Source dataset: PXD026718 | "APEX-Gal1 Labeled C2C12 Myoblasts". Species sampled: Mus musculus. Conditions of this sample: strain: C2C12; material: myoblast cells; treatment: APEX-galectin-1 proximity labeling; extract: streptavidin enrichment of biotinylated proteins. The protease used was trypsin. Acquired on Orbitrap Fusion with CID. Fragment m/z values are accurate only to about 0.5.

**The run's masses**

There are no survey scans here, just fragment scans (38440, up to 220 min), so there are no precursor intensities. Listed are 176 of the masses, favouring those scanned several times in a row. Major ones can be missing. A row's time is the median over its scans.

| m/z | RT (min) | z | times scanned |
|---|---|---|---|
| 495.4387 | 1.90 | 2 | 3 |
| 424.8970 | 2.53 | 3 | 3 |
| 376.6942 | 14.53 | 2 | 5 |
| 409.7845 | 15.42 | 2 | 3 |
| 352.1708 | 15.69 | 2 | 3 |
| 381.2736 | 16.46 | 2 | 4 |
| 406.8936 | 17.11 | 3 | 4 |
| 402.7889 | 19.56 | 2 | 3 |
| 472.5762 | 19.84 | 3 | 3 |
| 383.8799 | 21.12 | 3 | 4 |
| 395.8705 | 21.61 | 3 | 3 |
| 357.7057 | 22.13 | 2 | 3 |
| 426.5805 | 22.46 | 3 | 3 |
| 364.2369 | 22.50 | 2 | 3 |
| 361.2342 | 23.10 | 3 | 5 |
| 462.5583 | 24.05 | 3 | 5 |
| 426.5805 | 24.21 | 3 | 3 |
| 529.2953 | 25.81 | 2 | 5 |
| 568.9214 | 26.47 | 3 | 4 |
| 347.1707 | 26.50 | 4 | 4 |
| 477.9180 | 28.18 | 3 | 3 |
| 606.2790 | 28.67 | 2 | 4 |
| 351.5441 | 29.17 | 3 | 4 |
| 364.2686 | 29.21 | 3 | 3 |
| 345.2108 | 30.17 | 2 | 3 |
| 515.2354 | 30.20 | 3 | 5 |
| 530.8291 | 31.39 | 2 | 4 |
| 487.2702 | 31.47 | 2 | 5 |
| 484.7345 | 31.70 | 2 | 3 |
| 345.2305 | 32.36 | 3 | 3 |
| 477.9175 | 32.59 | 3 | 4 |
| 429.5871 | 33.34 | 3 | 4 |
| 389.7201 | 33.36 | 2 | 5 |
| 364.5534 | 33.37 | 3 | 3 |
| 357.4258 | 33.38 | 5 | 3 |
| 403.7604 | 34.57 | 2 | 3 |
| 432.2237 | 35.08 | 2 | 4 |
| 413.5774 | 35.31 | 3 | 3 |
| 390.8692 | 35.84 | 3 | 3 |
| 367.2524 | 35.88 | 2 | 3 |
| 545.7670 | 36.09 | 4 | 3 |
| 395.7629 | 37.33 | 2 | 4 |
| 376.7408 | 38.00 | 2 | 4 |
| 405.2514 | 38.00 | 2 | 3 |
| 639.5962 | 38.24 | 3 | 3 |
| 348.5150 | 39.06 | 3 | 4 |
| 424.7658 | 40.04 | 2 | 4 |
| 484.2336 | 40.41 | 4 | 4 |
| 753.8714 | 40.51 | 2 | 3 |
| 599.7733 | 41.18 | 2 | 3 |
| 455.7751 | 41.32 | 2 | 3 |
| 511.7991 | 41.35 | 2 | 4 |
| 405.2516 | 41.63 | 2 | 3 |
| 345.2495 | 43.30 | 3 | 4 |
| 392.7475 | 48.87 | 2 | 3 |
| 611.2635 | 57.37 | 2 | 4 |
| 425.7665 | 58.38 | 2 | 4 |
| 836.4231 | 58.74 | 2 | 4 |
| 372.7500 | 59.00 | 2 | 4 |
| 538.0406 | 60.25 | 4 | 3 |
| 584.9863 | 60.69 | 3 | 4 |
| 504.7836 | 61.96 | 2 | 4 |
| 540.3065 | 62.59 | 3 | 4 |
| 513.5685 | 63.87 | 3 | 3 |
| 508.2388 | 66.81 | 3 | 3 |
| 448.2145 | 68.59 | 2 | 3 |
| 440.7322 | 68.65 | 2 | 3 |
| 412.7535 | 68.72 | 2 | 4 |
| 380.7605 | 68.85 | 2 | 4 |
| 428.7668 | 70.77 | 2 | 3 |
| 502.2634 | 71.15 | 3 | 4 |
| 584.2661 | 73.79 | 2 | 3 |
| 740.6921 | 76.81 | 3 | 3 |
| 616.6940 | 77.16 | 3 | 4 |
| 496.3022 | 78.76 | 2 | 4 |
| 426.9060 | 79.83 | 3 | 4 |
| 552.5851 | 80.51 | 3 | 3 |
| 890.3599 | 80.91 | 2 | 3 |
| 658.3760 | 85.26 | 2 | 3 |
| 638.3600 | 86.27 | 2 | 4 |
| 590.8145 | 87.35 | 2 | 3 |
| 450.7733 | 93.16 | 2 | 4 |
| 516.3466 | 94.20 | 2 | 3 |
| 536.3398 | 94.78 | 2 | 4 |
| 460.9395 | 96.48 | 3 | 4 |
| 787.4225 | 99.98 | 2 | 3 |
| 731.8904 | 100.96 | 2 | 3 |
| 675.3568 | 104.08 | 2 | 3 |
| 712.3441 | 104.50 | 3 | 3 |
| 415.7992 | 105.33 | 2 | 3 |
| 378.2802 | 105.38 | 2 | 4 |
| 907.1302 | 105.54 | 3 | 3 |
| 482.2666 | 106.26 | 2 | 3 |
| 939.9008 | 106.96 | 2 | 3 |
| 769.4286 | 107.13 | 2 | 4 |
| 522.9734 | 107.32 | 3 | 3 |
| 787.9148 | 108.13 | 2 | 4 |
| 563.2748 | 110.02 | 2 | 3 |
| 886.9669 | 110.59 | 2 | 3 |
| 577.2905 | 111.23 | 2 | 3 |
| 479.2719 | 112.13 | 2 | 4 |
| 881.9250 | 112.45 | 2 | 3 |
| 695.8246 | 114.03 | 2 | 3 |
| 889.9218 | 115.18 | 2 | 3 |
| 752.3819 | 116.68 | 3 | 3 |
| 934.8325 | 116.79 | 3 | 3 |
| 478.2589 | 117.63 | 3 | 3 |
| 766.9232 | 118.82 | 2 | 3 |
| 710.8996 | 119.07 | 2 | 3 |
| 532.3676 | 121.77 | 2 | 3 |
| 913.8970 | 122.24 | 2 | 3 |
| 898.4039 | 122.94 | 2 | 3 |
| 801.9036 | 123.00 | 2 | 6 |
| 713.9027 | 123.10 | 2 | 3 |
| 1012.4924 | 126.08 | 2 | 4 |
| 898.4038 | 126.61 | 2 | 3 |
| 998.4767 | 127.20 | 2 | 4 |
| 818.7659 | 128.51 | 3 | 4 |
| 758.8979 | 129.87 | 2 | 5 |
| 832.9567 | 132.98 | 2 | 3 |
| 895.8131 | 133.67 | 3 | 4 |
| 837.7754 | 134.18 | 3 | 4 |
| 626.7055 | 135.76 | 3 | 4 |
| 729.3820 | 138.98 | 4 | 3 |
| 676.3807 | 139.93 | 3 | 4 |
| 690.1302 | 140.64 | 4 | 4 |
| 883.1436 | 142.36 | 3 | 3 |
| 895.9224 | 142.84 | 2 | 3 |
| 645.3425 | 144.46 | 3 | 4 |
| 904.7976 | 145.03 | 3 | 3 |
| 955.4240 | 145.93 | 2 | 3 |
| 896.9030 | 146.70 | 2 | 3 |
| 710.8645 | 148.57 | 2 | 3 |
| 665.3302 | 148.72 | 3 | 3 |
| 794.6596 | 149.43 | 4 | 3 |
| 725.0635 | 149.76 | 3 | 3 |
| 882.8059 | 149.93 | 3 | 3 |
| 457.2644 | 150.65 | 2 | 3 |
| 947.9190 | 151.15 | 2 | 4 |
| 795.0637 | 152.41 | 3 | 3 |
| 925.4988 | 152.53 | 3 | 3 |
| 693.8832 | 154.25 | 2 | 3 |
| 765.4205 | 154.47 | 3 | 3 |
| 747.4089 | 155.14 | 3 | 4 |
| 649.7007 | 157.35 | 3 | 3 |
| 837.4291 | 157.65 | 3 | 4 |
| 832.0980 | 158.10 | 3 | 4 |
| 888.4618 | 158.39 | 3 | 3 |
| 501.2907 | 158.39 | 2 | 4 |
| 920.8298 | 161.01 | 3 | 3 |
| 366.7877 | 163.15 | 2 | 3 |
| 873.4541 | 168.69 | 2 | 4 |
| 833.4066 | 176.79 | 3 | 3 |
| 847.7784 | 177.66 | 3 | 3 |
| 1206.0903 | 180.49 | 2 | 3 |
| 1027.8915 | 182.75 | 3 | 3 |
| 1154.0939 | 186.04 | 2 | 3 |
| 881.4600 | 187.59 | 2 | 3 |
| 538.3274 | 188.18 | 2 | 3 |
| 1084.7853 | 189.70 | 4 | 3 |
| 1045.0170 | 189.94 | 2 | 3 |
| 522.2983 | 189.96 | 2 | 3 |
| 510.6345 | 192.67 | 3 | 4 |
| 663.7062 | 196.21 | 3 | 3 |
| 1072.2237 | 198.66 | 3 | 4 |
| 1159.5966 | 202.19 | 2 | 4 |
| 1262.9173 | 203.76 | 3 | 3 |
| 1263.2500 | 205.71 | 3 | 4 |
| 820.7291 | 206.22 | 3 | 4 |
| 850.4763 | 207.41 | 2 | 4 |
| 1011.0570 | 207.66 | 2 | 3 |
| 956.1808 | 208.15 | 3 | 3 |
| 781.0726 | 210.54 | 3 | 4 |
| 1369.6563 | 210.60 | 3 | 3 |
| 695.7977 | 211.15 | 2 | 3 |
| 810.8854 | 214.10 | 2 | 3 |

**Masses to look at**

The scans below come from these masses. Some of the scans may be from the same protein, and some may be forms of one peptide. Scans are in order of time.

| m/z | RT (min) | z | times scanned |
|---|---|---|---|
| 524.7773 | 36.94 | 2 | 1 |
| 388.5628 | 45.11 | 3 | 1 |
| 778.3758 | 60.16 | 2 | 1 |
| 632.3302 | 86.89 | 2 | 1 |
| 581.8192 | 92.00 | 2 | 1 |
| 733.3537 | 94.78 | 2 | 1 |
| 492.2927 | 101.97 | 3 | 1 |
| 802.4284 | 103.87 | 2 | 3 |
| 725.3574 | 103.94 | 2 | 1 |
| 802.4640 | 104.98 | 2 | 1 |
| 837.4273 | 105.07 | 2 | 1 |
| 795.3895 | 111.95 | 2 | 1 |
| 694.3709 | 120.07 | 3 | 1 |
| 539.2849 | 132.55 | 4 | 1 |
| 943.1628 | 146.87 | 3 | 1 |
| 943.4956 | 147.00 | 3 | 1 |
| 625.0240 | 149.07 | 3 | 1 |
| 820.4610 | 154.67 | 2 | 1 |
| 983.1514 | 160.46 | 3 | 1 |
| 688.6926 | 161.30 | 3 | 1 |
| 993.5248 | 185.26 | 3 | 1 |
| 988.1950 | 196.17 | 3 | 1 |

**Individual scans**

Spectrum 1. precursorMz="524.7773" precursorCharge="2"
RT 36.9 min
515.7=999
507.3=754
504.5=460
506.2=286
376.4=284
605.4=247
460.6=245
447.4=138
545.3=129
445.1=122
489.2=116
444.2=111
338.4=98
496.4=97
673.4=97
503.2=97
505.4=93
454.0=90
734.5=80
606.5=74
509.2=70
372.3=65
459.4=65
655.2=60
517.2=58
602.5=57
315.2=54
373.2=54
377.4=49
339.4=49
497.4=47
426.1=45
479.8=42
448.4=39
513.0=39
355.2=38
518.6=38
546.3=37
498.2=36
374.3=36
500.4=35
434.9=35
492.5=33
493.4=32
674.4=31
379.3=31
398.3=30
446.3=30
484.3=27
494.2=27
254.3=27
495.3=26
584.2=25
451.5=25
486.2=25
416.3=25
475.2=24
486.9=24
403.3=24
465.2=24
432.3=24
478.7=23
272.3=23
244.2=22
Peak annotations: 376.4 y1+, 447.4 y2+, 504.5 y3+, 605.4 y4+, 734.5 y5+, 454.0 y7++, 315.2 b4+, 444.2 b5+, 545.3 b6+, 673.4 b8+, 515.7 prec-H2O++, 377.4 y1+ iso1, 448.4 y2+ iso1, 505.4 y3+ iso1, 546.3 b6+ iso1, 606.5 y4+ iso1, 674.4 b8+ iso1
Putative peptide: AAGDETGAK[TMT6plex]
Assignment confidence: 99%
Protein: Small ribosomal subunit protein eS1 (Rps3a, P97351)

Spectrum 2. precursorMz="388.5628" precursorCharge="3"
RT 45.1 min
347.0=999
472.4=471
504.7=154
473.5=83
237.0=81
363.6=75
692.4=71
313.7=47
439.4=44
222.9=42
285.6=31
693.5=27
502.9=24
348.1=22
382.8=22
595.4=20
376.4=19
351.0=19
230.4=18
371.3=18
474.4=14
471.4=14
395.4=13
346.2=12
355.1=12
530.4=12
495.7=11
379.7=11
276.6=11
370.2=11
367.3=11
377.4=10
Peak annotations: 439.4 y3+, 692.4 y6+, 347.0 y6++, 472.4 b2+, 237.0 b2++, 285.6 b3++, 313.7 b4++, 363.6 b5++, 382.8 prec-H2O+++, 473.5 b2+ iso1, 693.5 y6+ iso1
Putative peptide: NK[TMT6plex]PGVYTR
Assignment confidence: 95%
Protein: Urokinase-type plasminogen activator (Plau, P06869) (or a close relative)

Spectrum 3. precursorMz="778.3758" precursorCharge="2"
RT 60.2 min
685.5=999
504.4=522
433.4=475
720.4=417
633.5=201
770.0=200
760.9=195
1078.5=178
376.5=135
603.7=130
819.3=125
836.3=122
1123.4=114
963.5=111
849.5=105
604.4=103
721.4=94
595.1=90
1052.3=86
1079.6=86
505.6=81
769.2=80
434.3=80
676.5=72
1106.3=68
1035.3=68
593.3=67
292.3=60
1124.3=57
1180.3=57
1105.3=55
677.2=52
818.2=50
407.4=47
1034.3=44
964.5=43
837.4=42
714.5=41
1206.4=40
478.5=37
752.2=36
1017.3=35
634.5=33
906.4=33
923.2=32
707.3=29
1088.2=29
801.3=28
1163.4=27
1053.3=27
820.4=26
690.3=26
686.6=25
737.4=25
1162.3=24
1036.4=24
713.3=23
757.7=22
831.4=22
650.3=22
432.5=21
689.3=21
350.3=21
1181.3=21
Peak annotations: 376.5 y1+, 433.4 y2+, 504.4 y3+, 633.5 y4+, 720.4 y5+, 849.5 y6+, 963.5 y7+, 1078.5 y8+, 1206.4 y9+, 603.7 y9++, 685.5 y10++, 350.3 b3+, 593.3 b5+, 707.3 b6+, 836.3 b7+, 923.2 b8+, 1052.3 b9+, 1123.4 b10+, 831.4 y6-H2O+, 595.1 y9-H2O++, 689.3 b6-H2O+, 690.3 b6-NH3+, 818.2 b7-H2O+, 819.3 b7-NH3+, 906.4 b8-NH3+, 1034.3 b9-H2O+, 1035.3 b9-NH3+, 1105.3 b10-H2O+, 1162.3 b11-H2O+, 1163.4 b11-NH3+, 769.2 prec-H2O++, 434.3 y2+ iso1, 505.6 y3+ iso1, 634.5 y4+ iso1, 721.4 y5+ iso1, 820.4 b7-NH3+ iso1, 837.4 b7+ iso1, 964.5 y7+ iso1, 1036.4 b9-NH3+ iso1, 1053.3 b9+ iso1, 1079.6 y8+ iso1, 1124.3 b10+ iso1
Putative peptide: SVYQDNESEAGK[TMT6plex]
Assignment confidence: 99%
Protein: Adhesion G protein-coupled receptor L2 (Adgrl2, Q8JZZ7)

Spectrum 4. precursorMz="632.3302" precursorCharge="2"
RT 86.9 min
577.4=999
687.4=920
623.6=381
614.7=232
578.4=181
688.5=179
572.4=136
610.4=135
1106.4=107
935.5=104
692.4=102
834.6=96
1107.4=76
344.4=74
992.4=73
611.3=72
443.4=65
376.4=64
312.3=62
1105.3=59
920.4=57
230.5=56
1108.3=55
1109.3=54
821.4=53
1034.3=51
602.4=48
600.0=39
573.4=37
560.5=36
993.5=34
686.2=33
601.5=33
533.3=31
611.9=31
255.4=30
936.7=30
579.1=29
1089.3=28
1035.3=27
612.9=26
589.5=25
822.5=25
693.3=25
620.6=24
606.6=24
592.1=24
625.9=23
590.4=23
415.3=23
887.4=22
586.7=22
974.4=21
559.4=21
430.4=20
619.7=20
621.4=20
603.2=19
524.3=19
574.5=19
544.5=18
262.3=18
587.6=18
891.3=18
Peak annotations: 430.4 y4+, 577.4 y5+, 692.4 y6+, 821.4 y7+, 920.4 y8+, 344.4 b1+, 443.4 b2+, 572.4 b3+, 687.4 b4+, 834.6 b5+, 935.5 b6+, 992.4 b7+, 312.3 y3-NH3+, 559.4 y5-H2O+, 415.3 a2+, 544.5 a3+, 623.6 prec-H2O++, 573.4 b3+ iso1, 578.4 y5+ iso1, 688.5 b4+ iso1, 693.3 y6+ iso1, 822.5 y7+ iso1, 936.7 b6+ iso1, 993.5 b7+ iso1
Putative peptide: [TMT6plex]-NVEDFTGPR
Assignment confidence: 99%
Protein: Signal peptidase complex subunit 3 (Spcs3, Q6ZWQ7)

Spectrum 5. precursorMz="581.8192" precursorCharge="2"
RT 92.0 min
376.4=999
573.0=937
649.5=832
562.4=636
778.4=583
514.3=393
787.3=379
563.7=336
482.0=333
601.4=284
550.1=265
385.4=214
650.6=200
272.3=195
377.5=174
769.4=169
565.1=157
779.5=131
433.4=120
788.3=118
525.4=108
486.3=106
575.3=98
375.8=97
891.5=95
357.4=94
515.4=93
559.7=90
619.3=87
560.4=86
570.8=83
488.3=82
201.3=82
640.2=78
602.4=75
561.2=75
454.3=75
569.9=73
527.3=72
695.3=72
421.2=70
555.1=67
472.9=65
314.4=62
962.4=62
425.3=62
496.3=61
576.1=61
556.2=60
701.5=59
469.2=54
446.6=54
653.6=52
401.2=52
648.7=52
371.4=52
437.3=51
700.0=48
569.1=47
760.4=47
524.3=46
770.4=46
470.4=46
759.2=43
Peak annotations: 376.4 y1+, 562.4 y2+, 649.5 y3+, 778.4 y4+, 891.5 y5+, 446.6 y5++, 482.0 y6++, 201.3 b2+, 272.3 b3+, 385.4 b4+, 514.3 b5+, 601.4 b6+, 787.3 b7+, 760.4 y4-H2O+, 496.3 b5-H2O+, 769.4 b7-H2O+, 486.3 a5+, 573.0 prec-H2O++, 377.5 y1+ iso1, 515.4 b5+ iso1, 602.4 b6+ iso1, 650.6 y3+ iso1, 770.4 b7-H2O+ iso1, 779.5 y4+ iso1, 788.3 b7+ iso1
Putative peptide: AEALESWK[TMT6plex]
Assignment confidence: 99%
Protein: Adhesion G protein-coupled receptor L2 (Adgrl2, Q8JZZ7)

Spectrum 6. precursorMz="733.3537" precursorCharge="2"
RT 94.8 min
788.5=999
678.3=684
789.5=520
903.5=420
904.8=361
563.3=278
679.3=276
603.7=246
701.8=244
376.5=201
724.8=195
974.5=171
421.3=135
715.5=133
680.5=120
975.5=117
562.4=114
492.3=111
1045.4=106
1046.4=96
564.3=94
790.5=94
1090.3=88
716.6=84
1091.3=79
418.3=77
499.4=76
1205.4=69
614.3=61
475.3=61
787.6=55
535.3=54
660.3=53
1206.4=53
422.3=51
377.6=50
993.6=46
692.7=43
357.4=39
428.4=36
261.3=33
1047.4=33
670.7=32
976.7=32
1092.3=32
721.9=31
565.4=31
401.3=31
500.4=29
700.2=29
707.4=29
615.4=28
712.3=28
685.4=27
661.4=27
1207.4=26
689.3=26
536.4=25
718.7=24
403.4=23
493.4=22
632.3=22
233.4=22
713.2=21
Peak annotations: 376.5 y1+, 562.4 y2+, 788.5 y4+, 903.5 y5+, 974.5 y6+, 1045.4 y7+, 603.7 y8++, 261.3 b2+, 421.3 b3+, 492.3 b4+, 563.3 b5+, 678.3 b6+, 1090.3 b9+, 403.4 b3-H2O+, 660.3 b6-H2O+, 535.3 a5+, 377.6 y1+ iso1, 422.3 b3+ iso1, 493.4 b4+ iso1, 564.3 b5+ iso1, 661.4 b6-H2O+ iso1, 679.3 b6+ iso1, 789.5 y4+ iso1, 975.5 y6+ iso1
Putative peptide: M[Oxidation]LC[Carbamidomethyl]AADPEWK[TMT6plex]
Assignment confidence: 99%
Protein: Urokinase-type plasminogen activator (Plau, P06869)

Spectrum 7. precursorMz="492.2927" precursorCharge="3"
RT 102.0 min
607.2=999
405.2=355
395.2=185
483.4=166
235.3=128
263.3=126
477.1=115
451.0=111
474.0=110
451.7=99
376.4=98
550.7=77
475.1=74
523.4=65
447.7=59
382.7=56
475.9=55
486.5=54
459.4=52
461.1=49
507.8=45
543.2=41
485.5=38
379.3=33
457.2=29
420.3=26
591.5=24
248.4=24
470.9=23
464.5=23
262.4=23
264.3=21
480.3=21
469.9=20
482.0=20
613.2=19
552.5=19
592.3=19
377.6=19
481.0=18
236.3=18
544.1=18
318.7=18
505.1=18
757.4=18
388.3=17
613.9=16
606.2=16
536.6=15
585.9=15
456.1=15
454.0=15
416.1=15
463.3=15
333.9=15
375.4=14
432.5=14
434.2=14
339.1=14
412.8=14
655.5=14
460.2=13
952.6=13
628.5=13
Peak annotations: 376.4 y1+, 523.4 y2+, 262.4 y2++, 607.2 y9++, 405.2 y9+++, 263.3 b2+, 420.3 b8++, 477.1 b9++, 550.7 b10++, 235.3 a2+, 486.5 prec-H2O+++, 377.6 y1+ iso1
Putative peptide: VYPLTHGALFK[TMT6plex]
Assignment confidence: 90%
Protein: CKLF-like MARVEL transmembrane domain-containing protein 7 (Cmtm7, Q9ESD6)

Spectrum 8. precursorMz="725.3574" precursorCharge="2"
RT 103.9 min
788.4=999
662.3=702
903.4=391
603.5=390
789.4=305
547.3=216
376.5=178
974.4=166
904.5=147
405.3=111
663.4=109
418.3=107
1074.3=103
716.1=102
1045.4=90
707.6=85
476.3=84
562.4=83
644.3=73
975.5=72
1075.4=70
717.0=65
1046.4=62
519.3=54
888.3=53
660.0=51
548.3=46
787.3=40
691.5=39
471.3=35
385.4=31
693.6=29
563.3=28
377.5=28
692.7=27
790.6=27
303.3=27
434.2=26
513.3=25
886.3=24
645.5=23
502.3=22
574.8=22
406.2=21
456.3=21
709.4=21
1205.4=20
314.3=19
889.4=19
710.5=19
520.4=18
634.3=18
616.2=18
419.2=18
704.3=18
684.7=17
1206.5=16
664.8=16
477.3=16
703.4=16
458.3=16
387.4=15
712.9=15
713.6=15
Compared with scan 6, the neutral mass is about 15.99 Da lighter. Recurring here: scan 6's y1+, y2+, y4+, y5+, y6+, y7+ and y8++. Moved by the same mass: scan 6's b3+ to 405.3, b4+ to 476.3, b5+ to 547.3, b6+ to 662.3, b9+ to 1074.3.
Peak annotations: 376.5 y1+, 562.4 y2+, 691.5 y3+, 788.4 y4+, 903.4 y5+, 974.4 y6+, 1045.4 y7+, 603.5 y8++, 660.0 y9++, 405.3 b3+, 476.3 b4+, 547.3 b5+, 662.3 b6+, 888.3 b8+, 1074.3 b9+, 886.3 y5-NH3+, 644.3 b6-H2O+, 519.3 a5+, 716.1 prec-H2O++, 377.5 y1+ iso1, 406.2 b3+ iso1, 477.3 b4+ iso1, 548.3 b5+ iso1, 563.3 y2+ iso1, 645.5 b6-H2O+ iso1, 663.4 b6+ iso1, 789.4 y4+ iso1, 889.4 b8+ iso1, 904.5 y5+ iso1, 975.5 y6+ iso1, 1075.4 b9+ iso1
Putative peptide: MLC[Carbamidomethyl]AADPEWK[TMT6plex]
Assignment confidence: 99%
Protein: Urokinase-type plasminogen activator (Plau, P06869)

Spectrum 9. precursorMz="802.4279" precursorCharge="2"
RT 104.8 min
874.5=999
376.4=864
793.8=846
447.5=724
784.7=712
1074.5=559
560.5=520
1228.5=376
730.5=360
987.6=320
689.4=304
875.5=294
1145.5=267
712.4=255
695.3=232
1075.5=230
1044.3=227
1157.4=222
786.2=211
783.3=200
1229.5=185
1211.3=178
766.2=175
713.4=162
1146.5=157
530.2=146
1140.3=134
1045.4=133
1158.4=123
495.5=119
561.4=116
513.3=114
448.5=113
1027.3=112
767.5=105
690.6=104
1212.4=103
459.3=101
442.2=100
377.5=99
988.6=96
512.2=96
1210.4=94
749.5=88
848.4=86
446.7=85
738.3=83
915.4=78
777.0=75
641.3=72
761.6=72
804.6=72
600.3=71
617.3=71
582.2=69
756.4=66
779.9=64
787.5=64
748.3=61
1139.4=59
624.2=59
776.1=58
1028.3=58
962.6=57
Peak annotations: 376.4 y1+, 447.5 y2+, 560.5 y3+, 689.4 y4+, 874.5 y6+, 987.6 y7+, 1074.5 y8+, 1145.5 y9+, 459.3 b5+, 530.2 b6+, 617.3 b7+, 915.4 b10+, 1044.3 b11+, 1157.4 b12+, 1228.5 b13+, 442.2 b5-NH3+, 512.2 b6-H2O+, 513.3 b6-NH3+, 712.4 b8-H2O+, 783.3 b9-H2O+, 1139.4 b12-H2O+, 730.5 b8+ or y12++, 793.8 prec-H2O++, 377.5 y1+ iso1, 448.5 y2+ iso1, 561.4 y3+ iso1, 690.6 y4+ iso1, 875.5 y6+ iso1, 988.6 y7+ iso1, 1045.4 b11+ iso1, 1075.5 y8+ iso1, 1146.5 y9+ iso1, 1158.4 b12+ iso1, 1229.5 b13+ iso1
Putative peptide: SGENAASLANELAK[TMT6plex]
Assignment confidence: 99%
Protein: Adhesion G protein-coupled receptor L2 (Adgrl2, Q8JZZ7)

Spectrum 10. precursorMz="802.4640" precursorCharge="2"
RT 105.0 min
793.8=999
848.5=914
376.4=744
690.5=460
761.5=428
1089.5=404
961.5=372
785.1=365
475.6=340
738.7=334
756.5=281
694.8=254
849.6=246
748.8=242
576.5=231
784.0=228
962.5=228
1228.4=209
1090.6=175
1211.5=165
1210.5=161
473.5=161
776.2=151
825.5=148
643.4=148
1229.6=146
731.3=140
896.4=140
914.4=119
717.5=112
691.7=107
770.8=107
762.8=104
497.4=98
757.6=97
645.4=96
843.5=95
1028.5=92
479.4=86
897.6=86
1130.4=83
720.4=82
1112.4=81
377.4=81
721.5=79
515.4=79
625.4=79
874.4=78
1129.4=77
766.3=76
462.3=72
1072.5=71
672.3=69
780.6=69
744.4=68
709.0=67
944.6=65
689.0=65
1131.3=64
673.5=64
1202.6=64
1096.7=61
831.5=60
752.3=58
Peak annotations: 376.4 y1+, 475.6 y2+, 576.5 y3+, 690.5 y4+, 761.5 y5+, 848.5 y6+, 961.5 y7+, 1089.5 y8+, 645.4 y10++, 689.0 y11++, 717.5 y12++, 515.4 b6+, 643.4 b7+, 756.5 b8+, 843.5 b9+, 914.4 b10+, 1028.5 b11+, 744.4 y5-NH3+, 831.5 y6-NH3+, 944.6 y7-NH3+, 497.4 b6-H2O+, 625.4 b7-H2O+, 825.5 b9-H2O+, 896.4 b10-H2O+, 793.8 prec-H2O++, 377.4 y1+ iso1, 757.6 b8+ iso1, 849.6 y6+ iso1, 962.5 y7+ iso1, 1090.6 y8+ iso1
Putative peptide: GLGSSIQLSANTVK[TMT6plex]
Assignment confidence: 99%
Protein: Adhesion G protein-coupled receptor L2 (Adgrl2, Q8JZZ7)

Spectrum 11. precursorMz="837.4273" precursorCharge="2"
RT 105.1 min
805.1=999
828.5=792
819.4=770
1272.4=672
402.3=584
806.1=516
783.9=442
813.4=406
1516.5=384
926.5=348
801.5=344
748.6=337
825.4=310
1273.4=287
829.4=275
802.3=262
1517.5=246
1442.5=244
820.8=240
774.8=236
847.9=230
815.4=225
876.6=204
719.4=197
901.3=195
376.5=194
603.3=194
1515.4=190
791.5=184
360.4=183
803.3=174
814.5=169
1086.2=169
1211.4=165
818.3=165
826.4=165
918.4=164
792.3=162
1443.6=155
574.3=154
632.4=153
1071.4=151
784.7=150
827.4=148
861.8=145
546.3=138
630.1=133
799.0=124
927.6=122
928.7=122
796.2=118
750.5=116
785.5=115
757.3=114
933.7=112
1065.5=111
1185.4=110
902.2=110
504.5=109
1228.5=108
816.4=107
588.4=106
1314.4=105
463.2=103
Peak annotations: 588.4 y5+, 748.6 y6+, 1071.4 y9+, 1185.4 y11+, 1272.4 y12+, 402.3 b2+, 546.3 b4+, 603.3 b5+, 813.4 b7+, 926.5 b8+, 828.5 prec-H2O++, 814.5 b7+ iso1, 927.6 b8+ iso1, 1273.4 y12+ iso1
Putative peptide: [TMT6plex]-GDSGGPLIC[Carbamidomethyl]NIEGR
Assignment confidence: 99%
Protein: Urokinase-type plasminogen activator (Plau, P06869)

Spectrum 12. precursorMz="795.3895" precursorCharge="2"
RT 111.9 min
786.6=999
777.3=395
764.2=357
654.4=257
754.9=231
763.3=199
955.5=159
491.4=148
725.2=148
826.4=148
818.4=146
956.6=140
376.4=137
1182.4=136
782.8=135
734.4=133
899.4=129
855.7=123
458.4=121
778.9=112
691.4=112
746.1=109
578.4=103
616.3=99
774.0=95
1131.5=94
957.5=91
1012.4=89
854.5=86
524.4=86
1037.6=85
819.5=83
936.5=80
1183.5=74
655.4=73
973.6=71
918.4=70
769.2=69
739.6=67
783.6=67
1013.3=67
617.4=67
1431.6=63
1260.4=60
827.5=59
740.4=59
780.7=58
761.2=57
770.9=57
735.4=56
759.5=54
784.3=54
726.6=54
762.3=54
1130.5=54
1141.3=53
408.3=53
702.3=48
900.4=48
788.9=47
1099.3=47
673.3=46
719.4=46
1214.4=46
Peak annotations: 376.4 y1+, 491.4 y2+, 654.4 y3+, 725.2 y4+, 826.4 y5+, 955.5 y6+, 764.2 b6+, 936.5 b8+, 1099.3 b9+, 1214.4 b10+, 918.4 b8-H2O+, 786.6 prec-H2O++, 655.4 y3+ iso1, 827.5 y5+ iso1
Putative peptide: FEATWETAYDK[TMT6plex]
Assignment confidence: 99%
Protein: Adhesion G protein-coupled receptor L2 (Adgrl2, Q8JZZ7)

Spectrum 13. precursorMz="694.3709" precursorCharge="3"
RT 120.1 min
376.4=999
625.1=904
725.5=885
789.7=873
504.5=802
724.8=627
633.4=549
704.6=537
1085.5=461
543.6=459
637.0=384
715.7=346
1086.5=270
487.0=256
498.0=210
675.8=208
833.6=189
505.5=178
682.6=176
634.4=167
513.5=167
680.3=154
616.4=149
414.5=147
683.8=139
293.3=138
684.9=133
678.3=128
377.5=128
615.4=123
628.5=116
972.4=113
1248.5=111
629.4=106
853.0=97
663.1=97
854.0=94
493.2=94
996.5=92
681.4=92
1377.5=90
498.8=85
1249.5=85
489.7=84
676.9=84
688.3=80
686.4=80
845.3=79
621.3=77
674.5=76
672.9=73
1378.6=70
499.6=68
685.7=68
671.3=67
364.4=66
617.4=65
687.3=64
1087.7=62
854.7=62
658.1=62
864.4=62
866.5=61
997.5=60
Peak annotations: 376.4 y1+, 504.5 y2+, 633.4 y3+, 704.6 y4+, 833.6 y5+, 414.5 b2+, 513.5 b3+, 628.5 b4+, 715.7 b5+, 487.0 b7++, 543.6 b8++, 625.1 b9++, 724.8 b11++, 789.7 b12++, 377.5 y1+ iso1, 505.5 y2+ iso1, 634.4 y3+ iso1
Putative peptide: [TMT6plex]-AIVDSPC[Carbamidomethyl]IYEAEQK[TMT6plex]
Assignment confidence: 99%
Protein: Adhesion G protein-coupled receptor L2 (Adgrl2, Q8JZZ7)

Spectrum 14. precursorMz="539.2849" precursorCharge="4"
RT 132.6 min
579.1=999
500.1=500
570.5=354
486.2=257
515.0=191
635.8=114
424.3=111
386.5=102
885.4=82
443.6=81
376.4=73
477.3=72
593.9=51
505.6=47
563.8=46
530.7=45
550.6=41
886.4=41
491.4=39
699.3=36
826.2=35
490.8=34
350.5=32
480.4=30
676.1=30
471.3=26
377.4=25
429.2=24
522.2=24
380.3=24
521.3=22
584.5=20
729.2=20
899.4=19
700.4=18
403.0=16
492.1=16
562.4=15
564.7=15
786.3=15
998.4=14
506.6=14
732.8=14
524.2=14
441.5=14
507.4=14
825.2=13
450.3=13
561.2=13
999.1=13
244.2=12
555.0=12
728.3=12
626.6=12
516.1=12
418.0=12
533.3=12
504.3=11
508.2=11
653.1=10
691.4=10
Peak annotations: 376.4 y1+, 505.6 y2+, 515.0 y7++, 579.1 y8++, 386.5 y8+++, 635.8 y9++, 424.3 y9+++, 486.2 y10+++, 471.3 b4+, 699.3 b6+, 350.5 b6++, 885.4 b7+, 443.6 b7++, 500.1 b8++, 563.8 b9++, 676.1 b11++, 490.8 b8-H2O++, 377.4 y1+ iso1, 506.6 y2+ iso1, 700.4 b6+ iso1, 886.4 b7+ iso1
Putative peptide: VSHFLDWIQSHIGEEK[TMT6plex]
Assignment confidence: 99%
Protein: Urokinase-type plasminogen activator (Plau, P06869)

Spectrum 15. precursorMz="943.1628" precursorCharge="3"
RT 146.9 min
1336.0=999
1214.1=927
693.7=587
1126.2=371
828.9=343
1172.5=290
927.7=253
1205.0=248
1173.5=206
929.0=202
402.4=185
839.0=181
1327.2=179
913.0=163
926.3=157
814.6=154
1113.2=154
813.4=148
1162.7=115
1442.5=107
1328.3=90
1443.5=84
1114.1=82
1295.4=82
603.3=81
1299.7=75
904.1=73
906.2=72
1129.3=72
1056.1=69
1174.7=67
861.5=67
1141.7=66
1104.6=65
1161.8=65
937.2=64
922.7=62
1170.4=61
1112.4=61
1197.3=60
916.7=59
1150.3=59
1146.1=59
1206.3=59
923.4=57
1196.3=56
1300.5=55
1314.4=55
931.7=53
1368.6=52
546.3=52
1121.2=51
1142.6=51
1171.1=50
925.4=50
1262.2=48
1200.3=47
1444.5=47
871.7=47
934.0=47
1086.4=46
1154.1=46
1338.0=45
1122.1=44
Against scan 11, the neutral mass is about 1153.63 Da heavier. The peaks in common include scan 11's b5+, b7+ and b8+.
Peak annotations: 861.5 y8+, 1172.5 y11+, 693.7 y13++, 814.6 y15++, 1113.2 y20++, 1141.7 y21++, 1214.1 y23++, 603.3 b5+, 813.4 b7+, 926.3 b8+, 1086.4 b9+, 1200.3 b10+, 1442.5 b12+, 828.9 b14++, 927.7 b16++, 1112.4 b20++, 1327.2 b24++, 1368.6 y13-NH3+, 1295.4 b11-H2O+, 937.2 prec-H2O+++, 1173.5 y11+ iso1, 1443.5 b12+ iso1
Putative peptide: [TMT6plex]-GDSGGPLIC[Carbamidomethyl]NIEGRPTLSGIVSWGR
Assignment confidence: 99%
Protein: Urokinase-type plasminogen activator (Plau, P06869)

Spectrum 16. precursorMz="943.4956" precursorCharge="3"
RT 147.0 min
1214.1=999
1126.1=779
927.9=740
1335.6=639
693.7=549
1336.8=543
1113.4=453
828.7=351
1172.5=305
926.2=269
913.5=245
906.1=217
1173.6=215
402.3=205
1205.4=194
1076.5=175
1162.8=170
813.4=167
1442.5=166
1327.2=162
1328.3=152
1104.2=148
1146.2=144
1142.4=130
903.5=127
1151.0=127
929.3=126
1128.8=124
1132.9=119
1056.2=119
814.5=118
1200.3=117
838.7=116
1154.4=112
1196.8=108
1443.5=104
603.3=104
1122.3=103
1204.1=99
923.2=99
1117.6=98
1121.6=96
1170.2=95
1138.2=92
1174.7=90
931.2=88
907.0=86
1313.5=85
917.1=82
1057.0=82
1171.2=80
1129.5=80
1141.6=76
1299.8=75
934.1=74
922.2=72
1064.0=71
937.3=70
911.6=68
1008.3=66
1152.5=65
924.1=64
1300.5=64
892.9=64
Peak annotations: 1172.5 y11+, 693.7 y13++, 1008.3 y18++, 1113.4 y20++, 1141.6 y21++, 1170.2 y22++, 1214.1 y23++, 603.3 b5+, 813.4 b7+, 926.2 b8+, 1200.3 b10+, 1313.5 b11+, 1442.5 b12+, 828.7 b14++, 927.9 b16++, 1056.2 b19++, 1205.4 b22++, 1327.2 b24++, 937.3 prec-H2O+++, 1173.6 y11+ iso1, 1443.5 b12+ iso1
Putative peptide: [TMT6plex]-GDSGGPLIC[Carbamidomethyl]NIEGRPTLSGIVSWGR as its M+1 isotope
Assignment confidence: 99%
Protein: Urokinase-type plasminogen activator (Plau, P06869)

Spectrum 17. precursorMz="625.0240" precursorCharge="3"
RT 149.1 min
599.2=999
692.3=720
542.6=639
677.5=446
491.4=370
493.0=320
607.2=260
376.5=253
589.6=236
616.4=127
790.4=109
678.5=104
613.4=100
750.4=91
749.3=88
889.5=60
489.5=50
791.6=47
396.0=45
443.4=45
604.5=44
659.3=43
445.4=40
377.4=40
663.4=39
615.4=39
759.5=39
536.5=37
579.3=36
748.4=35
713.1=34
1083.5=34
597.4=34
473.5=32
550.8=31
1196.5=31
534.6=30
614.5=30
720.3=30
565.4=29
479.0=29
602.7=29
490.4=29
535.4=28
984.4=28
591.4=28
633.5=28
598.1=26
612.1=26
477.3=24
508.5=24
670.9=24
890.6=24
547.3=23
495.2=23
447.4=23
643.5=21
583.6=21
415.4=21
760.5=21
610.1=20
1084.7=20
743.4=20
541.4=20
Peak annotations: 376.5 y1+, 491.4 y2+, 677.5 y3+, 790.4 y4+, 889.5 y5+, 643.5 b4+, 493.0 b7++, 1083.5 b8+, 542.6 b8++, 599.2 b9++, 692.3 b10++, 749.3 b11++, 607.2 y8-H2O++ or y8-NH3++, 377.4 y1+ iso1, 678.5 y3+ iso1, 791.6 y4+ iso1, 890.6 y5+ iso1, 1084.7 b8+ iso1
Putative peptide: [TMT6plex]-NN[Deamidated]ALNQVVLWDK[TMT6plex]
Assignment confidence: 35%
Not ruled out: [TMT6plex]-N[Deamidated]NALNQVVLWDK[TMT6plex] (confidence 30%); [TMT6plex]-NNALN[Deamidated]QVVLWDK[TMT6plex] (confidence 25%); [TMT6plex]-NNALNQ[Deamidated]VVLWDK[TMT6plex] (confidence 5%)
Protein: Signal peptidase complex subunit 3 (Spcs3, Q6ZWQ7)

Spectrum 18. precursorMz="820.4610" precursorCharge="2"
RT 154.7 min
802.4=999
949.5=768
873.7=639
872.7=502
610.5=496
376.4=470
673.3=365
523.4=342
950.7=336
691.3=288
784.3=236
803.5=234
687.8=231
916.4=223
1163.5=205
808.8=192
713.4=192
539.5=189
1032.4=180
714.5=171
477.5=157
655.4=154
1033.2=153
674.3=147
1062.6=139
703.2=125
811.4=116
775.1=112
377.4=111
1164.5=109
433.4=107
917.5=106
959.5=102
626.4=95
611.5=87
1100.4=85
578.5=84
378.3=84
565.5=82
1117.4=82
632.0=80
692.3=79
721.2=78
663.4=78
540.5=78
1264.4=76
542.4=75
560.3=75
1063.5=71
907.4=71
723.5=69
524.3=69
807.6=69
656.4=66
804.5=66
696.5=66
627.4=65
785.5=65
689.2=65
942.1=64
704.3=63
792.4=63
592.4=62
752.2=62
Peak annotations: -
Putative peptide: none found

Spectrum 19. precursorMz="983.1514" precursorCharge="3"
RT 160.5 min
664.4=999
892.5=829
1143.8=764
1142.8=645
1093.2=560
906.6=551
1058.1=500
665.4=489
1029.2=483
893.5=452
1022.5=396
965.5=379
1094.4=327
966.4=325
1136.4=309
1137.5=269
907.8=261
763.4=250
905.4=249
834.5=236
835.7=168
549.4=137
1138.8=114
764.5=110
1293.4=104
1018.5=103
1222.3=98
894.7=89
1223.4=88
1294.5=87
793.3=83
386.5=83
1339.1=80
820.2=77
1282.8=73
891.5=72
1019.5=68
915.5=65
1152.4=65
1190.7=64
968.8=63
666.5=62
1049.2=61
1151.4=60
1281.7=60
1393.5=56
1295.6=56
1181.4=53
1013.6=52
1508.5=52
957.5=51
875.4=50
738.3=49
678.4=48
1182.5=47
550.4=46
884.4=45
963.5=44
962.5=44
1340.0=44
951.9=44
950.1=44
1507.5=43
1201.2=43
Peak annotations: 549.4 y4+, 664.4 y5+, 763.4 y6+, 834.5 y7+, 905.4 y8+, 1018.5 y9+, 906.6 y15++, 678.4 b4+, 793.3 b5+, 892.5 b6+, 820.2 b12++, 965.5 b14++, 1093.2 b17++, 1142.8 b18++, 1281.7 b20++, 1339.1 b21++, 550.4 y4+ iso1, 665.4 y5+ iso1, 764.5 y6+ iso1, 893.5 b6+ iso1
Putative peptide: [TMT6plex]-GEYVDVPFPNQYQYIAAVDYNPR
Assignment confidence: 99%
Protein: Adhesion G protein-coupled receptor L2 (Adgrl2, Q8JZZ7)

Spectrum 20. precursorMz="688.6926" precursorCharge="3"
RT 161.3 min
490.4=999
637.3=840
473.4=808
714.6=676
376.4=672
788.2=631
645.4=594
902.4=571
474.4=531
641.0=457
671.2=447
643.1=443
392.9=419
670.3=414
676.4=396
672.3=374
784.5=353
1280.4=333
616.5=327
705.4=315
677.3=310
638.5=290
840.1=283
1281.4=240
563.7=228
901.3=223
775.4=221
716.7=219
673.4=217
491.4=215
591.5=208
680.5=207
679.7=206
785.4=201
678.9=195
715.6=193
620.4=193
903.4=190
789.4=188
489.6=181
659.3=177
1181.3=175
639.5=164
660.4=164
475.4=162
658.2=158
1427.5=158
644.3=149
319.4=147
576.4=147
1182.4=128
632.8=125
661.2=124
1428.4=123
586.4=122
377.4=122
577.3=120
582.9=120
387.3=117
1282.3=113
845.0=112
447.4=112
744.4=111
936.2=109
Peak annotations: 376.4 y1+, 490.4 y2+, 637.3 y3+, 319.4 y3++, 784.5 y4+, 392.9 y4++, 563.7 y8++, 645.4 y9++, 744.4 y11++, 676.4 b7+, 775.4 b8+, 591.5 b12++, 641.0 b13++, 714.6 b14++, 788.2 b15++, 845.0 b16++, 620.4 y3-NH3+, 705.4 b14-H2O++, 377.4 y1+ iso1, 491.4 y2+ iso1, 785.4 y4+ iso1
Putative peptide: VDGTGFVVYDGAVFFNK[TMT6plex]
Assignment confidence: 99%
Protein: Adhesion G protein-coupled receptor L2 (Adgrl2, Q8JZZ7)

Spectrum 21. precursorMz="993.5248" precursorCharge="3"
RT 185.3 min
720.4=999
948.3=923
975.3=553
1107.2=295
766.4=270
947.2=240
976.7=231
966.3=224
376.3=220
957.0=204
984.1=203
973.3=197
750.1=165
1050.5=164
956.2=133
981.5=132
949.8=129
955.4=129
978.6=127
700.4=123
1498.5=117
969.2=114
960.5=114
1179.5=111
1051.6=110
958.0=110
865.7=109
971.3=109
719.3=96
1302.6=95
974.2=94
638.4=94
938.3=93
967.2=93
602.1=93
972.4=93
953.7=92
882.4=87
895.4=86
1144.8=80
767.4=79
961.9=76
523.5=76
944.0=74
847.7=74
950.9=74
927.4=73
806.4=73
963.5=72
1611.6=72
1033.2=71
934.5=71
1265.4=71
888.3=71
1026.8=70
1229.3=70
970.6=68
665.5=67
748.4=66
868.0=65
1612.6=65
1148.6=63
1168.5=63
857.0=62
Peak annotations: 376.3 y1+, 523.5 y2+, 638.4 y3+, 766.4 y4+, 1050.5 y7+, 1179.5 y8+, 888.3 b8+, 700.4 b13++, 750.1 b14++, 806.4 b15++, 1107.2 b21++, 1302.6 b24++, 748.4 y4-H2O+, 956.2 b18-H2O++, 767.4 y4+ iso1, 1051.6 y7+ iso1
Putative peptide: VSM[Oxidation]PTENIVLEVAVLSTEGQVQDFK[TMT6plex]
Assignment confidence: 85%
Not ruled out: VSMP[Oxidation]TENIVLEVAVLSTEGQVQDFK[TMT6plex] (confidence 5%)
Protein: Adhesion G protein-coupled receptor L2 (Adgrl2, Q8JZZ7)

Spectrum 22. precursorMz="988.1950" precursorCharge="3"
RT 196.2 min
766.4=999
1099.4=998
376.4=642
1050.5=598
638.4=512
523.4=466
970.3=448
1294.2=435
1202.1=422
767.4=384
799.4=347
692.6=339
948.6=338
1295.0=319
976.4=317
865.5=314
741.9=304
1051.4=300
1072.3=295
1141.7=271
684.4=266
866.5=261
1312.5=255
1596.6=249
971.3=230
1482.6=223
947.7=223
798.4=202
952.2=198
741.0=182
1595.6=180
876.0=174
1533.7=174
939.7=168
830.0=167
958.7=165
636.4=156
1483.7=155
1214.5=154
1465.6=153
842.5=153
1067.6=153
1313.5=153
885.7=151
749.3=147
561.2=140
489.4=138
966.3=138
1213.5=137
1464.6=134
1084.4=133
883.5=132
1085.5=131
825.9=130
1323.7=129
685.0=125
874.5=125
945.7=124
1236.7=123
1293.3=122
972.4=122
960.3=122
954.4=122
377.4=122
Compared with scan 21, this peptide measures about 15.99 Da lighter. Shared peaks include scan 21's y1+, y2+, y3+, y4+ and y7+. Shifted by that mass, divided by the ion's charge: scan 21's b13++ to 692.6, b14++ to 741.9, b15++ to 798.4, b21++ to 1099.4, b24++ to 1294.2.
Peak annotations: 376.4 y1+, 523.4 y2+, 638.4 y3+, 766.4 y4+, 865.5 y5+, 1050.5 y7+, 741.0 y11++, 825.9 y13++, 876.0 y14++, 1323.7 y22++, 1084.4 b10+, 1213.5 b11+, 692.6 b13++, 1482.6 b14+, 741.9 b14++, 798.4 b15++, 1099.4 b21++, 1294.2 b24++, 749.3 y4-NH3+, 954.4 b9-NH3+, 1067.6 b10-NH3+, 883.5 b17-H2O++, 976.4 b19-H2O++ or y6-NH3+, 377.4 y1+ iso1, 767.4 y4+ iso1, 1051.4 y7+ iso1, 1483.7 b14+ iso1
Putative peptide: VSMPTENIVLEVAVLSTEGQVQDFK[TMT6plex]
Assignment confidence: 99%
Protein: Adhesion G protein-coupled receptor L2 (Adgrl2, Q8JZZ7)

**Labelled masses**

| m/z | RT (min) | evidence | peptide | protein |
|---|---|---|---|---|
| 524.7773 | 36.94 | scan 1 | AAGDETGAK[TMT6plex] | Rps3a |
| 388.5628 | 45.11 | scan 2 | NK[TMT6plex]PGVYTR | Plau (or a close relative) |
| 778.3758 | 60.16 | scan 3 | SVYQDNESEAGK[TMT6plex] | Adgrl2 |
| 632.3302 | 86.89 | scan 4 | [TMT6plex]-NVEDFTGPR | Spcs3 |
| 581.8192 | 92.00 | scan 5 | AEALESWK[TMT6plex] | Adgrl2 |
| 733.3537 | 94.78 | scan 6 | M[Oxidation]LC[Carbamidomethyl]AADPEWK[TMT6plex] | Plau |
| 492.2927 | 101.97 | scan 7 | VYPLTHGALFK[TMT6plex] | Cmtm7 |
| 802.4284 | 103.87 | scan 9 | SGENAASLANELAK[TMT6plex] | Adgrl2 |
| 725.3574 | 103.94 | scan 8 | MLC[Carbamidomethyl]AADPEWK[TMT6plex] | Plau |
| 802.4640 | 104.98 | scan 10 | GLGSSIQLSANTVK[TMT6plex] | Adgrl2 |
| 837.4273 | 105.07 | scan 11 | [TMT6plex]-GDSGGPLIC[Carbamidomethyl]NIEGR | Plau |
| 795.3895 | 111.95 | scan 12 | FEATWETAYDK[TMT6plex] | Adgrl2 |
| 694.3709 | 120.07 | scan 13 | [TMT6plex]-AIVDSPC[Carbamidomethyl]IYEAEQK[TMT6plex] | Adgrl2 |
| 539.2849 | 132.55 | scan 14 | VSHFLDWIQSHIGEEK[TMT6plex] | Plau |
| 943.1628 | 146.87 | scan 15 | [TMT6plex]-GDSGGPLIC[Carbamidomethyl]NIEGRPTLSGIVSWGR | Plau |
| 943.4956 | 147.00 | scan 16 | [TMT6plex]-GDSGGPLIC[Carbamidomethyl]NIEGRPTLSGIVSWGR as its M+1 isotope | Plau |
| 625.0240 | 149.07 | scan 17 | [TMT6plex]-NN[Deamidated]ALNQVVLWDK[TMT6plex] (site uncertain) | Spcs3 |
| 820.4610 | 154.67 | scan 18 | unlabelled | - |
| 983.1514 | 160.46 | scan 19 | [TMT6plex]-GEYVDVPFPNQYQYIAAVDYNPR | Adgrl2 |
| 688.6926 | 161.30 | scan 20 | VDGTGFVVYDGAVFFNK[TMT6plex] | Adgrl2 |
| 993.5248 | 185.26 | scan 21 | VSM[Oxidation]PTENIVLEVAVLSTEGQVQDFK[TMT6plex] (site uncertain) | Adgrl2 |
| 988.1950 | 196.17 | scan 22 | VSMPTENIVLEVAVLSTEGQVQDFK[TMT6plex] | Adgrl2 |

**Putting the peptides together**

- Scans 2, 6, 8, 11, 14, 15 and 16: 5 peptides of Urokinase-type plasminogen activator (Plau, P06869). These scans cover residues 361-370, 376-400 and 406-429 of its 433 residues. 1 of the peptides could also come from a close relative.
- Scans 3, 5, 9, 10, 12, 13, 19, 20, 21 and 22: 9 peptides of Adhesion G protein-coupled receptor L2 (Adgrl2, Q8JZZ7). These scans cover residues 146-159, 211-227, 302-312, 330-341, 355-377, 539-552, 623-630, 665-689 and 696-709 of its 1487 residues.
- Scans 4 and 17: 2 peptides of Signal peptidase complex subunit 3 (Spcs3, Q6ZWQ7). These scans cover residues 50-58 and 97-108 of its 180 residues.